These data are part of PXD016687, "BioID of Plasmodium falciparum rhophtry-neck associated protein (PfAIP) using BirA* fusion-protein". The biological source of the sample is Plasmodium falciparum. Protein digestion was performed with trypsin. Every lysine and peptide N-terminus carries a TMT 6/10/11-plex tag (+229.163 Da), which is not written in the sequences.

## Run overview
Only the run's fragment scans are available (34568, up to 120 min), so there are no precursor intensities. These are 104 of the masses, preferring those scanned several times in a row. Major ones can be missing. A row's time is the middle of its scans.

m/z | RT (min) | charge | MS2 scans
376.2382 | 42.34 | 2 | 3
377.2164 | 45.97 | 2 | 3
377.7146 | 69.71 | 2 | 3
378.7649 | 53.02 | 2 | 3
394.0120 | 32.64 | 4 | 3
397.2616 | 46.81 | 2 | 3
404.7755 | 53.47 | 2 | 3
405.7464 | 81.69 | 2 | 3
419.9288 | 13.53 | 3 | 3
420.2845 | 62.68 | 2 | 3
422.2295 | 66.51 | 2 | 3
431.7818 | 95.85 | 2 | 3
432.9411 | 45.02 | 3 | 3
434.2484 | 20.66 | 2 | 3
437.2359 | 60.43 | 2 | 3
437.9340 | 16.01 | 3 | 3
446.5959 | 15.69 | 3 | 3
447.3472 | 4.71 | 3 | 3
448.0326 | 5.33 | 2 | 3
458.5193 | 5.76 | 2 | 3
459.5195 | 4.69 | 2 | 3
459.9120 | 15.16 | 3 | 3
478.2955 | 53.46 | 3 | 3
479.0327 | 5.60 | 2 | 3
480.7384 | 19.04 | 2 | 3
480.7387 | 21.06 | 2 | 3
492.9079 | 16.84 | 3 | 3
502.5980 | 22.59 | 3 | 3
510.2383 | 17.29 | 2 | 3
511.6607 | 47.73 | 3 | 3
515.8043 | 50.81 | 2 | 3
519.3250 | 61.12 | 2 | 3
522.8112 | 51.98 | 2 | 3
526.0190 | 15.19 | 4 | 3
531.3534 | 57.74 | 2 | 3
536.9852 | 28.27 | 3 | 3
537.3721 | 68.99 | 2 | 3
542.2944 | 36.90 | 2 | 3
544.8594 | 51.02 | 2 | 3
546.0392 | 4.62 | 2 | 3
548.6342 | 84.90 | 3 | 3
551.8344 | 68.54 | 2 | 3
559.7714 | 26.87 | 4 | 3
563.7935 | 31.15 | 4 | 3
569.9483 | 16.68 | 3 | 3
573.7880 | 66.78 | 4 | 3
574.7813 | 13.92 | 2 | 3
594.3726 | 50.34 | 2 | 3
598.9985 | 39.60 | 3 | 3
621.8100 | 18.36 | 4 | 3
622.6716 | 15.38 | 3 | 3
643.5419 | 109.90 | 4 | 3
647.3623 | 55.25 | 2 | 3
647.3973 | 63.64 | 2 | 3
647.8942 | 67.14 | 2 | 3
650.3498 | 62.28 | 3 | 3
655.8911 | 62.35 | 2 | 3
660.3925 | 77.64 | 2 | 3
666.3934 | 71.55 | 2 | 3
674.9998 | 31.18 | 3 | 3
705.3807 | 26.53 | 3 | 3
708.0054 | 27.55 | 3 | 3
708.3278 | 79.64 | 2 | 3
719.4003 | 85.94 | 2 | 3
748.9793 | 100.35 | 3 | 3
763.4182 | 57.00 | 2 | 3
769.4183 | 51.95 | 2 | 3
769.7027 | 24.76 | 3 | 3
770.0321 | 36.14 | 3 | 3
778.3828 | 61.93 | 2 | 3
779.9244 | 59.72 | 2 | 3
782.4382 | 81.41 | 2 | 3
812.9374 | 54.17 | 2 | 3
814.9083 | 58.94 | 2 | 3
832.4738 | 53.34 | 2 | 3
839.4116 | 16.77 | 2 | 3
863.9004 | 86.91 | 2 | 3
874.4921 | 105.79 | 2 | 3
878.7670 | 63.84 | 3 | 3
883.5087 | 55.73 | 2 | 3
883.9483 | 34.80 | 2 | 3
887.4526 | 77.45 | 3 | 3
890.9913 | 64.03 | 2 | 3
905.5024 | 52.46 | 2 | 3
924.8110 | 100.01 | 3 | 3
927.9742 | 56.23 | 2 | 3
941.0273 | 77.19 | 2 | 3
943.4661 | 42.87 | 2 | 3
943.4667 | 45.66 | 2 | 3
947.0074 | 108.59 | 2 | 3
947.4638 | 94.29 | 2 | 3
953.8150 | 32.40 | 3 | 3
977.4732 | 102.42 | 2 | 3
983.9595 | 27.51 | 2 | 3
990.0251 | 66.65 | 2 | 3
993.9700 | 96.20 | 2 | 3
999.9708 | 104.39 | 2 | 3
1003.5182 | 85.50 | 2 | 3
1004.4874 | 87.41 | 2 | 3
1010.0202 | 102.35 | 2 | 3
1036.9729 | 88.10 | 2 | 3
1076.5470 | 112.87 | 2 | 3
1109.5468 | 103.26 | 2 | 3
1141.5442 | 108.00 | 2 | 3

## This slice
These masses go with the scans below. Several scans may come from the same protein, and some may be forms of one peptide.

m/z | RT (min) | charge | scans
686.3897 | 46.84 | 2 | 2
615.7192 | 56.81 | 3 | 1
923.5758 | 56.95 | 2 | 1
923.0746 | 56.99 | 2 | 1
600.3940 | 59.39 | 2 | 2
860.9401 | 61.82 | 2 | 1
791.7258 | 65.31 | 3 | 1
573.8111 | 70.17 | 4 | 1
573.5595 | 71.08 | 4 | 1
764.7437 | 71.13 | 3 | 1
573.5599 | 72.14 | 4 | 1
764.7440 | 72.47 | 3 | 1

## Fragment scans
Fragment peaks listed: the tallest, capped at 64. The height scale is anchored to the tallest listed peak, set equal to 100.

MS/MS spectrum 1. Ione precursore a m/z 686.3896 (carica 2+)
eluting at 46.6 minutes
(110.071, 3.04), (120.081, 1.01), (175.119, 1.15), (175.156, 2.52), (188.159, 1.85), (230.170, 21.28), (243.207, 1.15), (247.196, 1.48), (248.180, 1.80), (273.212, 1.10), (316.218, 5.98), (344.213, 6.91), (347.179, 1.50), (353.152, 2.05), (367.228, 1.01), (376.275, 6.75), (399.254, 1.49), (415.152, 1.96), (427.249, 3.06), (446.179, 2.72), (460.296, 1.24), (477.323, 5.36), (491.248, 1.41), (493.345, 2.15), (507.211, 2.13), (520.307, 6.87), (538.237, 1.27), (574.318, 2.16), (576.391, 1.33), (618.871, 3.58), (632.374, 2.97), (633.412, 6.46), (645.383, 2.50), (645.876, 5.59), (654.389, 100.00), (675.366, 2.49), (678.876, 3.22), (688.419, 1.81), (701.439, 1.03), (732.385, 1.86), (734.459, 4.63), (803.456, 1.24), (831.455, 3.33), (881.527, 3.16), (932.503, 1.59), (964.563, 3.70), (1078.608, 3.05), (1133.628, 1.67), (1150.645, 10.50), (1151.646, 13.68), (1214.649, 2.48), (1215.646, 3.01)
Candidate peptides:
#1 NM[Oxidation]FTGVTK: 99%
Ion assignments: imm. F 120.081; whole tag 230.170; a(1) 316.218; b(1) 344.213; y(1) 376.275; b(2)-64 427.249; y(2)-17 460.296; y(2) 477.323; b(2) 491.248; b(3)-64 574.318; y(3) 576.391; y(4) 633.412; prec-64^2 654.389; b(4)-64 675.366; b(5)-64 732.385; y(5) 734.459; b(6)-64 831.455; y(6) 881.527; b(7)-64 932.503; y(7)-64 964.563

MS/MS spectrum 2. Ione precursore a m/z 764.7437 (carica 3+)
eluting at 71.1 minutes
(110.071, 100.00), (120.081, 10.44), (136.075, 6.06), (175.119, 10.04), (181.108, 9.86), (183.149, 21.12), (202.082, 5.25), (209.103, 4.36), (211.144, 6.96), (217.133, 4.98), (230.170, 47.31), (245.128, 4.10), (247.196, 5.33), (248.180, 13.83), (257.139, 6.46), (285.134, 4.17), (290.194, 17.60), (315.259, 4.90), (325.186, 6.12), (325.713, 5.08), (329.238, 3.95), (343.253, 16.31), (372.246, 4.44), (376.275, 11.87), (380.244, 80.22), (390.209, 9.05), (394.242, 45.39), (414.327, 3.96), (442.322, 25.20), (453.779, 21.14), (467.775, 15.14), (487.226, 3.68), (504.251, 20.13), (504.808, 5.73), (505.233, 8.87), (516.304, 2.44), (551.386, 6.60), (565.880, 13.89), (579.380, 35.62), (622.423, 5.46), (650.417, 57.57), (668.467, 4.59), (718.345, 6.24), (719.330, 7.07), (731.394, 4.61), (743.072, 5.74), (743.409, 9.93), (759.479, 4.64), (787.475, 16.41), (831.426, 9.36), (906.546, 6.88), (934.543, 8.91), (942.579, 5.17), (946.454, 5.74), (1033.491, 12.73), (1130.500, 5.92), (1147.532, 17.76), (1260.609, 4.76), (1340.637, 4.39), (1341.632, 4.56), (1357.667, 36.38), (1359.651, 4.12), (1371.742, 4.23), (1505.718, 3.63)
Candidate peptides:
#1 LVHAHFPINSN[Deamidated]IVDNNTR with an M+1 precursor: 90%
Ion assignments: imm. H 110.071; imm. F 120.081; y(1) 175.119; internal HA-28 181.108; internal PI-28 183.149; internal NS 202.082; internal HA 209.103; internal PI 211.144; internal FP-28 217.133; whole tag 230.170; internal FP 245.128; internal HF-28 257.139; internal HF 285.134; b(3)^2 290.194; a(1) 315.259; internal PIN 325.186; b(4)^2 325.713; b(1) 343.253; y(3) 390.209; b(5)^2 394.242; a(2) 414.327; b(2) 442.322; b(6)^2 467.775; y(4)-17 487.226; y(4) 504.251; b(7)^2 516.304; a(3) 551.386; b(3) 579.380; a(4) 622.423; b(4) 650.417; y(6) 718.345; a(5) 759.479; b(5) 787.475; y(7) 831.426; a(6) 906.546; b(6) 934.543; y(8) 946.454; y(9) 1033.491; y(10)-17 1130.500; y(10) 1147.532; y(11) 1260.609; y(12)-17 1340.637; y(12)-17 13C 1341.632; y(12) 1357.667

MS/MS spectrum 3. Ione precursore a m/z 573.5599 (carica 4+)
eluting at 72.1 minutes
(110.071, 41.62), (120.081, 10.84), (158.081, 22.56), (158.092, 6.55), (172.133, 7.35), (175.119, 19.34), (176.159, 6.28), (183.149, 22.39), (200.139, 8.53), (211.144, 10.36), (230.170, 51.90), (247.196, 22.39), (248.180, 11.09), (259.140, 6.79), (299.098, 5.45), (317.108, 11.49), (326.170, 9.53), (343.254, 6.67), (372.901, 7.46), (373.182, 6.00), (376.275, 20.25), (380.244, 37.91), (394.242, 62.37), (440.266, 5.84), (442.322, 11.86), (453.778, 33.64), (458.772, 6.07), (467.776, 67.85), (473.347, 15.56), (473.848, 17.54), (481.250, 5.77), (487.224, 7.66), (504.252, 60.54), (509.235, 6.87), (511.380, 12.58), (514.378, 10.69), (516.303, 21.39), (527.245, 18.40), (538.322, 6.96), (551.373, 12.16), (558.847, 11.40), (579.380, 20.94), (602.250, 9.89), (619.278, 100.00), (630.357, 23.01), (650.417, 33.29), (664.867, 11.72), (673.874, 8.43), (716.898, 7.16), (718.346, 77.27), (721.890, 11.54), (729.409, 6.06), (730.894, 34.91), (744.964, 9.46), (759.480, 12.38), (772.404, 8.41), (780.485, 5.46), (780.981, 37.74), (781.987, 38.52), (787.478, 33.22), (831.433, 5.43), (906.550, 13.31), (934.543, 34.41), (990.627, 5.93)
Candidate peptides:
#1 LVHAHFPIN[Deamidated]SNIVDNNTR: 95%
Ion assignments: imm. H 110.071; imm. F 120.081; y(1)-17 158.092; y(1) 175.119; internal PI-28 183.149; internal PI 211.144; whole tag 230.170; y(2)-17 259.140; internal N[Deamidated]SN-18 299.098; internal N[Deamidated]SN 317.108; internal PIN[Deamidated] 326.170; b(1) 343.254; y(3)-17 373.182; b(5)^2 394.242; b(2) 442.322; b(6)-18^2 458.772; b(6)^2 467.776; y(4)-17 487.224; y(4) 504.252; b(7)^2 516.303; internal PIN[Deamidated]SN 527.245; b(3) 579.380; y(5)-17 602.250; y(5) 619.278; b(9)^2 630.357; b(4) 650.417; b(10)-18^2 664.867; b(10)^2 673.874; y(6) 718.346; b(11)-18^2 721.890; b(11)^2 730.894; a(5) 759.480; b(5) 787.478; y(7) 831.433; a(6) 906.550; b(6) 934.543

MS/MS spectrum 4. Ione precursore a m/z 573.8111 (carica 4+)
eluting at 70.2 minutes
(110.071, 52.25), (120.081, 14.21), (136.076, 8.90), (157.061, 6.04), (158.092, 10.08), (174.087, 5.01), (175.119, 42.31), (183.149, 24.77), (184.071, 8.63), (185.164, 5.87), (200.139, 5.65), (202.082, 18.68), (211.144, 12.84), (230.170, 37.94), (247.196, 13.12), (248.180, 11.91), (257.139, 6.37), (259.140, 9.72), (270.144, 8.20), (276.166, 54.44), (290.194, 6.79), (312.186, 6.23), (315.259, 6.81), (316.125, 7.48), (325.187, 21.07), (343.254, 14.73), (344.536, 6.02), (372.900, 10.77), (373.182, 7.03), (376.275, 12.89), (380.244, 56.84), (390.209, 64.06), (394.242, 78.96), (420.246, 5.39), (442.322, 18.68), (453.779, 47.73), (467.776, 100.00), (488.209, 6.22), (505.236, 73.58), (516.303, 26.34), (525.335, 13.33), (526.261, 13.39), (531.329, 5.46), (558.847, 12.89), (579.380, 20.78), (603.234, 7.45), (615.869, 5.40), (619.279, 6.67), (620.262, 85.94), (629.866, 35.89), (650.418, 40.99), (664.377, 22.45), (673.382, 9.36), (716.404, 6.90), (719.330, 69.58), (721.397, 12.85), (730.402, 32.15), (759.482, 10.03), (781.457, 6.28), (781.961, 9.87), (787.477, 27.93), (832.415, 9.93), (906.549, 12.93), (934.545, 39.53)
Candidate peptides:
#1 LVHAHFPINSNIVDN[Deamidated]NTR with an M+1 precursor: 65%
#2 LVHAHFPINSNIVDNN[Deamidated]TR with an M+1 precursor: 20%
Ion assignments (top candidate): imm. H 110.071; imm. F 120.081; y(1)-17 158.092; internal NS-28 174.087; y(1) 175.119; internal PI-28 183.149; internal NS-18 184.071; internal NS 202.082; internal PI 211.144; whole tag 230.170; y(2)-17 259.140; y(2) 276.166; b(3)^2 290.194; b(6)^3 312.186; a(1) 315.259; internal NSN 316.125; internal PIN 325.187; b(1) 343.254; b(7)^3 344.536; y(3)-17 373.182; y(3) 390.209; b(5)^2 394.242; b(9)^3 420.246; b(2) 442.322; b(6)^2 467.776; y(4)-17 488.209; y(4) 505.236; b(7)^2 516.303; internal PINSN 526.261; b(3) 579.380; y(5)-17 603.234; y(5) 620.262; b(9)^2 629.866; b(4) 650.418; b(10)-18^2 664.377; b(10)^2 673.382; y(6) 719.330; b(11)-18^2 721.397; b(11)^2 730.402; a(5) 759.482; b(5) 787.477; y(7) 832.415; a(6) 906.549; b(6) 934.545

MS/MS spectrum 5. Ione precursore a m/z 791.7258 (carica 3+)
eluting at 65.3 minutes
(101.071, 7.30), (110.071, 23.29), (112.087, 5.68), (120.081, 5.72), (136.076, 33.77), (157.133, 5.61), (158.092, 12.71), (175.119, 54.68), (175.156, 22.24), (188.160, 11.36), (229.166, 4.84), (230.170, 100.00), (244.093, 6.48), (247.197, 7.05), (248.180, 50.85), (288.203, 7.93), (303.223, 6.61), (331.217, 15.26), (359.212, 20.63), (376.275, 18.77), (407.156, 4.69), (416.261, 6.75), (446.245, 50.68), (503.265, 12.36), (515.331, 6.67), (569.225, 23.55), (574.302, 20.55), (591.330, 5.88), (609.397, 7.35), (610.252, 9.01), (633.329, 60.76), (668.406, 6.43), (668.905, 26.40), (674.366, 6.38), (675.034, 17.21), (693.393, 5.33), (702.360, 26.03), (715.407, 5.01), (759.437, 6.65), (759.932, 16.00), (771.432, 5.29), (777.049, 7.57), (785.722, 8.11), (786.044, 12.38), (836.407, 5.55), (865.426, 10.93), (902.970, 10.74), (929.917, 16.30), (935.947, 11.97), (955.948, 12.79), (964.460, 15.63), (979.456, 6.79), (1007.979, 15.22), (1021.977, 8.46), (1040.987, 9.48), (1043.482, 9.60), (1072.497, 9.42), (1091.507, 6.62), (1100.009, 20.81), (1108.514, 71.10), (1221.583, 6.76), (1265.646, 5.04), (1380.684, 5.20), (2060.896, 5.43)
Candidate peptides:
#1 TN[Deamidated]GAEPRYLDGSGDFFQLR: 65%
Ion assignments: imm. Q 101.071; imm. R-17 112.087; imm. F 120.081; imm. Y 136.076; y(1)-17 158.092; y(1) 175.119; whole tag 230.170; internal N[Deamidated]GA 244.093; y(2) 288.203; a(1) 303.223; b(1) 331.217; internal SGDF 407.156; y(3) 416.261; b(2) 446.245; b(3) 503.265; b(4) 574.302; internal PRYLDG 702.360; prec-18^3 785.722; prec-17^3 786.044; y(7)-17 865.426; y(16)^2 935.947; y(17)-17^2 955.948; y(17)^2 964.460; b(16)^2 979.456; y(18)^2 1021.977; b(17)^2 1043.482; b(18)-17^2 1091.507

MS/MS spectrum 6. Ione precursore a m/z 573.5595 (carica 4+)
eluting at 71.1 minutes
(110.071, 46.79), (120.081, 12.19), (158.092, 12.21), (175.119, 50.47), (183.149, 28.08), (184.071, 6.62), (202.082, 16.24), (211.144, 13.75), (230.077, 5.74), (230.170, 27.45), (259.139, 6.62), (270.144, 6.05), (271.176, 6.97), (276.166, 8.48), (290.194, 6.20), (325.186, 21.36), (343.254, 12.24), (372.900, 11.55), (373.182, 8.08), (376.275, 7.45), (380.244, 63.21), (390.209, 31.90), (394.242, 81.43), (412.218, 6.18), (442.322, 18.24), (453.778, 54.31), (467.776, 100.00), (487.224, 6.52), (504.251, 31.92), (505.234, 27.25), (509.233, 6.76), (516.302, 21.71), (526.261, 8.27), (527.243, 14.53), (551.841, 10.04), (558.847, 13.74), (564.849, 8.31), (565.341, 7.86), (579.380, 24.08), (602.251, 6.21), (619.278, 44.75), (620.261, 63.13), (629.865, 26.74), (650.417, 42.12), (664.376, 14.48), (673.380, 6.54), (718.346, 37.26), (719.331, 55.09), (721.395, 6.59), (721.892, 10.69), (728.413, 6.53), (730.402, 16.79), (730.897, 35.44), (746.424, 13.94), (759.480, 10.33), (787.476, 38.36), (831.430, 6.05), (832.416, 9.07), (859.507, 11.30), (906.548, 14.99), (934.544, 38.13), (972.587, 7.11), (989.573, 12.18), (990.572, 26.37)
The same precursor as scan 3. A modification may sit on another residue here, which would move the fragments between the two sites. Shared peaks include that scan's b(6)^2, b(7)^2, b(11)^2, y(1), y(4), y(5), y(6) and y(7).
Candidate peptides:
#1 LVHAHFPINSN[Deamidated]IVDNNTR: 65%
#2 LVHAHFPINSNIVDN[Deamidated]NTR: 15%
#3 LVHAHFPINSNIVDNNTR with an M+1 precursor: 10%
Ion assignments (top candidate): imm. H 110.071; imm. F 120.081; y(1)-17 158.092; y(1) 175.119; internal PI-28 183.149; internal NS-18 184.071; internal NS 202.082; internal PI 211.144; internal DN 230.077; whole tag 230.170; y(2)-17 259.139; y(2) 276.166; b(3)^2 290.194; internal PIN 325.186; b(1) 343.254; y(3)-17 373.182; y(3) 390.209; b(5)^2 394.242; internal PINS 412.218; b(2) 442.322; b(6)^2 467.776; y(4)-17 487.224; y(4) 504.251; b(7)^2 516.302; internal PINSN[Deamidated] 527.243; b(3) 579.380; y(5)-17 602.251; y(5) 619.278; b(9)^2 629.865; b(4) 650.417; b(10)-18^2 664.376; b(10)^2 673.380; y(6) 718.346; b(11)-18^2 721.892; b(11)^2 730.897; a(5) 759.480; b(5) 787.476; y(7) 831.430; a(6) 906.548; b(6) 934.544

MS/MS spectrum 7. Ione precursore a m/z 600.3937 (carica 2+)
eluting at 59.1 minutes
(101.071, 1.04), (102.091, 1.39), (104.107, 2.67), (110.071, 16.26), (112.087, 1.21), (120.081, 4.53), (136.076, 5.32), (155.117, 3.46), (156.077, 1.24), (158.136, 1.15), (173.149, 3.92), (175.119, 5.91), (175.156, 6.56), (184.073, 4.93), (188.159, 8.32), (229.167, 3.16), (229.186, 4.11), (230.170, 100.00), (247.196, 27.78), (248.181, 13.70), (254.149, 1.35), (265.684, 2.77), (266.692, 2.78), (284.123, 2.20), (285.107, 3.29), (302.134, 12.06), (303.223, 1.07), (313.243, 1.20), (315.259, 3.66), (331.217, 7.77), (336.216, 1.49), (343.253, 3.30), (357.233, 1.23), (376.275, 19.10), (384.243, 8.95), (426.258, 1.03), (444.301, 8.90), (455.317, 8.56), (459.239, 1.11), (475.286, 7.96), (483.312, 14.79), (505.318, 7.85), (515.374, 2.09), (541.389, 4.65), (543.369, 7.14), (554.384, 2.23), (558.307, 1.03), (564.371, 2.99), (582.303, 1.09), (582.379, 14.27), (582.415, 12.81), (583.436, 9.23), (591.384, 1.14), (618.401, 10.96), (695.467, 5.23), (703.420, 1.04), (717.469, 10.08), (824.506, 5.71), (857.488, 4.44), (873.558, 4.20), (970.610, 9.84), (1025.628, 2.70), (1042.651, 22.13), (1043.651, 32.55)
Candidate peptides:
#1 PGVVIEK: 99%
Ion assignments: whole tag 230.170; y(1) 376.275; b(2) 384.243; a(3) 455.317; b(3) 483.312; y(2) 505.318; a(4) 554.384; b(4)-18 564.371; b(4) 582.379; prec-18^2 591.384; y(3) 618.401; b(5) 695.467; y(4) 717.469; b(6) 824.506; y(6) 873.558

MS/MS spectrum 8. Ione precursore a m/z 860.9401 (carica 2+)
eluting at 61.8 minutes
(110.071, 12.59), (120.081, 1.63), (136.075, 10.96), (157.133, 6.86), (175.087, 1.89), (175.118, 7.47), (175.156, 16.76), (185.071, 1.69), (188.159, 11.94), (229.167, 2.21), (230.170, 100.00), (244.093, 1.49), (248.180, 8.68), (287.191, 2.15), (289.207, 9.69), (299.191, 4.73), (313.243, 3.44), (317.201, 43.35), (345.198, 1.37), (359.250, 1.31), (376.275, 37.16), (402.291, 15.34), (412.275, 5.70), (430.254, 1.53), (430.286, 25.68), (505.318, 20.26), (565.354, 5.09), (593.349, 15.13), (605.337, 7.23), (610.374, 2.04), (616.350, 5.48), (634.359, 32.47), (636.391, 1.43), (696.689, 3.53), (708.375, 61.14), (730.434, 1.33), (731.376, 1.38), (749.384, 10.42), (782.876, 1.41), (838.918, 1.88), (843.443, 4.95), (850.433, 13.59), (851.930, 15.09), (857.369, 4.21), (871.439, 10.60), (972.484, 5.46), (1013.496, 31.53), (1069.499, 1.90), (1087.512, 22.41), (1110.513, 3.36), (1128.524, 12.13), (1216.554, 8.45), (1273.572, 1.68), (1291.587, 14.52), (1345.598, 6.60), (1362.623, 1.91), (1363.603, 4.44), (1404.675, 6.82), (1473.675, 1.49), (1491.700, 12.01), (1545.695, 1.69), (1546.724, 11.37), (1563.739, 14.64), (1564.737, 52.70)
Candidate peptides:
#1 SIYDYTDEEK: 99%
Ion assignments: imm. Y 136.075; whole tag 230.170; a(1) 289.207; b(1) 317.201; y(1)-17 359.250; y(1) 376.275; a(2) 402.291; b(2)-18 412.275; b(2) 430.286; y(2) 505.318; a(3) 565.354; b(3) 593.349; y(3)-18 616.350; y(3) 634.359; b(4) 708.375; y(4)-18 731.376; y(4) 749.384; a(5) 843.443; y(5) 850.433; prec-18^2 851.930; b(5) 871.439; b(6) 972.484; y(6) 1013.496; b(7)-18 1069.499; b(7) 1087.512; y(7)-18 1110.513; y(7) 1128.524; b(8) 1216.554; y(8)-18 1273.572; y(8) 1291.587; b(9) 1345.598; y(9) 1404.675

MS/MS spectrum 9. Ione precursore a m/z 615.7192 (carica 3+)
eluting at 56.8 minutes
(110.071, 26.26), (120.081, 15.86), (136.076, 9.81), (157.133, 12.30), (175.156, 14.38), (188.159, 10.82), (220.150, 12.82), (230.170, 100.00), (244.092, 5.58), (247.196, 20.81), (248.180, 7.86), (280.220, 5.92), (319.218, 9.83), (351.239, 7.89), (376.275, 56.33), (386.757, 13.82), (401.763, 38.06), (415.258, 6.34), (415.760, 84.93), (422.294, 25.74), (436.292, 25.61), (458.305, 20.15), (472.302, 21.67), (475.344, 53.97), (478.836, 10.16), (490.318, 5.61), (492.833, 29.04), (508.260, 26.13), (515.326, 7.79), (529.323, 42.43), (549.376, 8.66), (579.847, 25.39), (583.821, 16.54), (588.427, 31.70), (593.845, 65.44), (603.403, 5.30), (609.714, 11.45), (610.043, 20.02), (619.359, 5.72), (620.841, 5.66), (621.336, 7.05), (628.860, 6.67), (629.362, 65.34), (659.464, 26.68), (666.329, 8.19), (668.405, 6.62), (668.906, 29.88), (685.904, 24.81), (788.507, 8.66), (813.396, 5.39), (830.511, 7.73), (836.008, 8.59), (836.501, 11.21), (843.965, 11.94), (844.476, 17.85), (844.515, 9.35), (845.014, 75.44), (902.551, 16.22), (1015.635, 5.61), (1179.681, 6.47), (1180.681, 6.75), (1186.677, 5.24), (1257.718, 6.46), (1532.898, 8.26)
Candidate peptides:
#1 KNEINEAIVK: 99%
Ion assignments: whole tag 230.170; internal NE 244.092; b(2)^2 351.239; y(1) 376.275; b(3)^2 415.760; b(4)^2 472.302; y(2) 475.344; b(5)^2 529.323; y(3) 588.427; b(6)^2 593.845; prec-18^3 609.714; prec-17^3 610.043; b(7)^2 629.362; y(4) 659.464; b(8)^2 685.904; y(5) 788.507; b(3) 830.511; y(6) 902.551; y(7) 1015.635; b(6) 1186.677; b(7) 1257.718

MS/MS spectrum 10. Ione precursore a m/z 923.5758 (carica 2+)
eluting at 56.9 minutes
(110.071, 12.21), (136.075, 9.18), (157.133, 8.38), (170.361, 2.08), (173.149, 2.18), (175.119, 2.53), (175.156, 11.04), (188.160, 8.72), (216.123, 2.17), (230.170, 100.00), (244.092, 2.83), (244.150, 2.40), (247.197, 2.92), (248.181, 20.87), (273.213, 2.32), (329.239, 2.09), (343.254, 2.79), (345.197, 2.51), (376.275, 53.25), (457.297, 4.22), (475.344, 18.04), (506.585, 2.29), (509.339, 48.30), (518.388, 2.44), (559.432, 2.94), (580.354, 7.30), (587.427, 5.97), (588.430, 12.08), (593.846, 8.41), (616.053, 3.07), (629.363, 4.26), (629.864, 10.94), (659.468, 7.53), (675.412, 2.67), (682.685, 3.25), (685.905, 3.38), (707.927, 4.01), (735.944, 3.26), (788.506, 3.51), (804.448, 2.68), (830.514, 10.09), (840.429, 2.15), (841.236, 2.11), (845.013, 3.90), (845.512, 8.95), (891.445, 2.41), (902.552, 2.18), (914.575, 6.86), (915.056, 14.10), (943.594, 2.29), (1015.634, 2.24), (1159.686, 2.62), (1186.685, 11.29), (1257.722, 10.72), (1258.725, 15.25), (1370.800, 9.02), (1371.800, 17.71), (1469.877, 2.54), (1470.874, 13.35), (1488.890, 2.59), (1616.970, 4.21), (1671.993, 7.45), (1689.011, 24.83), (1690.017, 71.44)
Candidate peptides:
#1 KNEINEAIVK with an M+1 precursor: 99%
Ion assignments: whole tag 230.170; y(1) 376.275; y(2) 475.344; a(1) 559.432; b(1) 587.427; y(3) 588.430; b(6)^2 593.846; b(7)^2 629.363; y(9)^2 629.864; y(4) 659.468; b(8)^2 685.905; y(5) 788.506; b(3) 830.514; y(6) 902.552; b(4) 943.594; y(7) 1015.634; b(6) 1186.685; b(7) 1257.722; y(9) 1258.725; b(8) 1370.800; b(8) 13C 1371.800; b(9) 1469.877; b(9) 13C 1470.874

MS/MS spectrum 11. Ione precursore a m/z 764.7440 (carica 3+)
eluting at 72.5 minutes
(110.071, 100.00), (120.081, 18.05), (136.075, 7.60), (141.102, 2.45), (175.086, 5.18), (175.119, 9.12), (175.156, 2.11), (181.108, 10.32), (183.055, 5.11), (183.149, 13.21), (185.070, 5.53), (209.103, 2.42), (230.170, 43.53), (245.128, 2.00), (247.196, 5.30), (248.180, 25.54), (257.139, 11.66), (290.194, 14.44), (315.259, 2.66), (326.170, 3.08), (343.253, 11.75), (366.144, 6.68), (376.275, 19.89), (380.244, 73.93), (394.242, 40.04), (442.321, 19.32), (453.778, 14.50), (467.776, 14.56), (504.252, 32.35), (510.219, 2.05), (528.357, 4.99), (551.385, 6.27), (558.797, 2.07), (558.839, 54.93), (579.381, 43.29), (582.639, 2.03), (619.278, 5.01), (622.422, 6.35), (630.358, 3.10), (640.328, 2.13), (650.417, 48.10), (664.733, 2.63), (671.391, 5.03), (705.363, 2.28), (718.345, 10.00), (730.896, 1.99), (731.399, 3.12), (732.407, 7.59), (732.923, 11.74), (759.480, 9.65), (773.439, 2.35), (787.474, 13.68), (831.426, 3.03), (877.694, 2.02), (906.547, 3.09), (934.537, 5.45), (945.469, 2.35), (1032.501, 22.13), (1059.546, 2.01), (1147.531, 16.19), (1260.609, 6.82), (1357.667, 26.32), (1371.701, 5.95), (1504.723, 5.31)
Candidate peptides:
#1 LVHAHFPIN[Deamidated]SNIVDNNTR with an M+1 precursor: 90%
Ion assignments: imm. H 110.071; imm. F 120.081; y(1) 175.119; internal HA-28 181.108; internal HA 209.103; whole tag 230.170; internal FP 245.128; b(3)^2 290.194; a(1) 315.259; internal PIN[Deamidated] 326.170; b(1) 343.253; b(5)^2 394.242; b(2) 442.321; b(6)^2 467.776; y(4) 504.252; a(3) 551.385; b(3) 579.381; y(5) 619.278; a(4) 622.422; b(9)^2 630.358; internal PIN[Deamidated]SNI 640.328; b(4) 650.417; y(6) 718.345; b(11)^2 730.896; b(11)^2 13C 731.399; a(5) 759.480; b(5) 787.474; y(7) 831.426; a(6) 906.547; b(6) 934.537; y(8) 945.469; y(9) 1032.501; y(10) 1147.531; y(11) 1260.609; y(12) 1357.667; y(13) 1504.723

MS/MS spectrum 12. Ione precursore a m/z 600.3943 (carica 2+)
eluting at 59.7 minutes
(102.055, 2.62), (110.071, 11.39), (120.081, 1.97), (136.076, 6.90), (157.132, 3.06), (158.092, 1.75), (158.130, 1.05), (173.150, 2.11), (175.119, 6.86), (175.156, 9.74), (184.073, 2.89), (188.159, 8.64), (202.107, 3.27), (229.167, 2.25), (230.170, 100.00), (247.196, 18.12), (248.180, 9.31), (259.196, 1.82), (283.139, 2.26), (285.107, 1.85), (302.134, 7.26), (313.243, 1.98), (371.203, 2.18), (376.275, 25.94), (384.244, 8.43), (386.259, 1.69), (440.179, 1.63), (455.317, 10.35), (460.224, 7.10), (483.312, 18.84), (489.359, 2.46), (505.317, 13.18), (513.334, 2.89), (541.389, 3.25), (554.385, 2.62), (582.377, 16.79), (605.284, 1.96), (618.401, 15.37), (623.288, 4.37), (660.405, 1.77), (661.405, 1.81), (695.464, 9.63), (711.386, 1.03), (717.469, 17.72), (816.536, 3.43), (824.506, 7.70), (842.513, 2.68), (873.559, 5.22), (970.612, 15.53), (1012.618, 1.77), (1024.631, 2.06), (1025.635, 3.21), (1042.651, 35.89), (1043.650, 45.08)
The same precursor as scan 7. Recurring here: that scan's b(4), b(5), b(6), y(1), y(2), y(3), y(4) and y(6).
Candidate peptides:
#1 PGVVIEK: 99%
Ion assignments: imm. E 102.055; whole tag 230.170; y(1) 376.275; b(2) 384.244; a(3) 455.317; b(3) 483.312; y(2) 505.317; a(4) 554.385; b(4) 582.377; y(3) 618.401; b(5) 695.464; y(4) 717.469; y(5) 816.536; b(6) 824.506; y(6) 873.559

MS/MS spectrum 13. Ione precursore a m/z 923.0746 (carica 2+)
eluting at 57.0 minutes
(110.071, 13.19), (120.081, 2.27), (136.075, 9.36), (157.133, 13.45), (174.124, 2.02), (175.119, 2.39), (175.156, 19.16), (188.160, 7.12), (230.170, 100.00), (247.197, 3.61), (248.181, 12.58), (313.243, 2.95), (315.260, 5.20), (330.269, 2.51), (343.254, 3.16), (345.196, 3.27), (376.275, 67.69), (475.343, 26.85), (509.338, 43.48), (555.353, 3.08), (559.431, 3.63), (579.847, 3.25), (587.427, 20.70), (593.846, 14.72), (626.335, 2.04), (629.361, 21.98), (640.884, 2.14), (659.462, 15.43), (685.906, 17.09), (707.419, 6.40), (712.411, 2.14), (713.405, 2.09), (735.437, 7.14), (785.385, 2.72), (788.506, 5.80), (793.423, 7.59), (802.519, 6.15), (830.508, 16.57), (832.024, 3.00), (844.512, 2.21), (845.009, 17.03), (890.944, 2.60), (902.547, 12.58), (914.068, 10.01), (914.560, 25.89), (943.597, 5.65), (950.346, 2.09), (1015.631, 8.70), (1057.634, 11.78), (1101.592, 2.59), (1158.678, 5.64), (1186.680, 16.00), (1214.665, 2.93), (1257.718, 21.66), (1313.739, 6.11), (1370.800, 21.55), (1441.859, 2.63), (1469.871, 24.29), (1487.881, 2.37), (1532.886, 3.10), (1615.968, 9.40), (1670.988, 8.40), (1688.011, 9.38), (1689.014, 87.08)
Same neutral mass as scan 9, in a different charge state and at about the same time. Recurring here: scan 9's b(7)^2, b(8)^2, y(1), y(2), y(4), y(5), y(6) and y(7).
Candidate peptides:
#1 KNEINEAIVK: 99%
Ion assignments: whole tag 230.170; y(1) 376.275; y(2) 475.343; a(1) 559.431; b(1) 587.427; b(6)^2 593.846; b(7)^2 629.361; y(4) 659.462; b(8)^2 685.906; b(9)^2 735.437; y(5) 788.506; a(3) 802.519; b(3) 830.508; y(6) 902.547; prec-18^2 914.068; prec-17^2 914.560; b(4) 943.597; y(7) 1015.631; b(5) 1057.634; a(6) 1158.678; b(6) 1186.680; b(7) 1257.718; b(8) 1370.800; b(9) 1469.871

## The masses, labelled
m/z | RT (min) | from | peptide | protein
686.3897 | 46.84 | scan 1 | NM[Oxidation]FTGVTK | 60S ribosomal protein L6, putative (Q8IE85)
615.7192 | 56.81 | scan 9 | KNEINEAIVK | FKBP35
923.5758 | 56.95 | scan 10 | KNEINEAIVK with an M+1 precursor | FKBP35
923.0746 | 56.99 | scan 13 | KNEINEAIVK | FKBP35
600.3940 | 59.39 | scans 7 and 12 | PGVVIEK | 60S ribosomal protein L6, putative (Q8IE85)
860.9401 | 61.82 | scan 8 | SIYDYTDEEK | FKBP35
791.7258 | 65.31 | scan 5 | TN[Deamidated]GAEPRYLDGSGDFFQLR (uncertain) | var, if the peptide is right
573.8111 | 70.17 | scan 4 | LVHAHFPINSNIVDN[Deamidated]NTR with an M+1 precursor (uncertain) | 60S ribosomal protein L6, putative (Q8IE85)
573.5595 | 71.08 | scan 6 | LVHAHFPINSN[Deamidated]IVDNNTR (modification uncertain) | 60S ribosomal protein L6, putative (Q8IE85)
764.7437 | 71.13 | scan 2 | LVHAHFPINSN[Deamidated]IVDNNTR with an M+1 precursor | 60S ribosomal protein L6, putative (Q8IE85)
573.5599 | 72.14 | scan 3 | LVHAHFPIN[Deamidated]SNIVDNNTR | 60S ribosomal protein L6, putative (Q8IE85)
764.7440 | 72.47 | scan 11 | LVHAHFPIN[Deamidated]SNIVDNNTR with an M+1 precursor | 60S ribosomal protein L6, putative (Q8IE85)

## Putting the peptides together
- Scans 1, 2, 3, 4, 6, 7, 11 and 12: 3 peptides of 60S ribosomal protein L6, putative (PF3D7_1323100, Q8IE85). These scans cover residues 78-85, 93-110 and 129-135 of its 190 residues.
- Scans 8, 9, 10 and 13: 2 peptides of Peptidyl-prolyl cis-trans isomerase FKBP35 (FKBP35, Q8I4V8). These scans cover residues 131-140 and 157-166 of its 304 residues.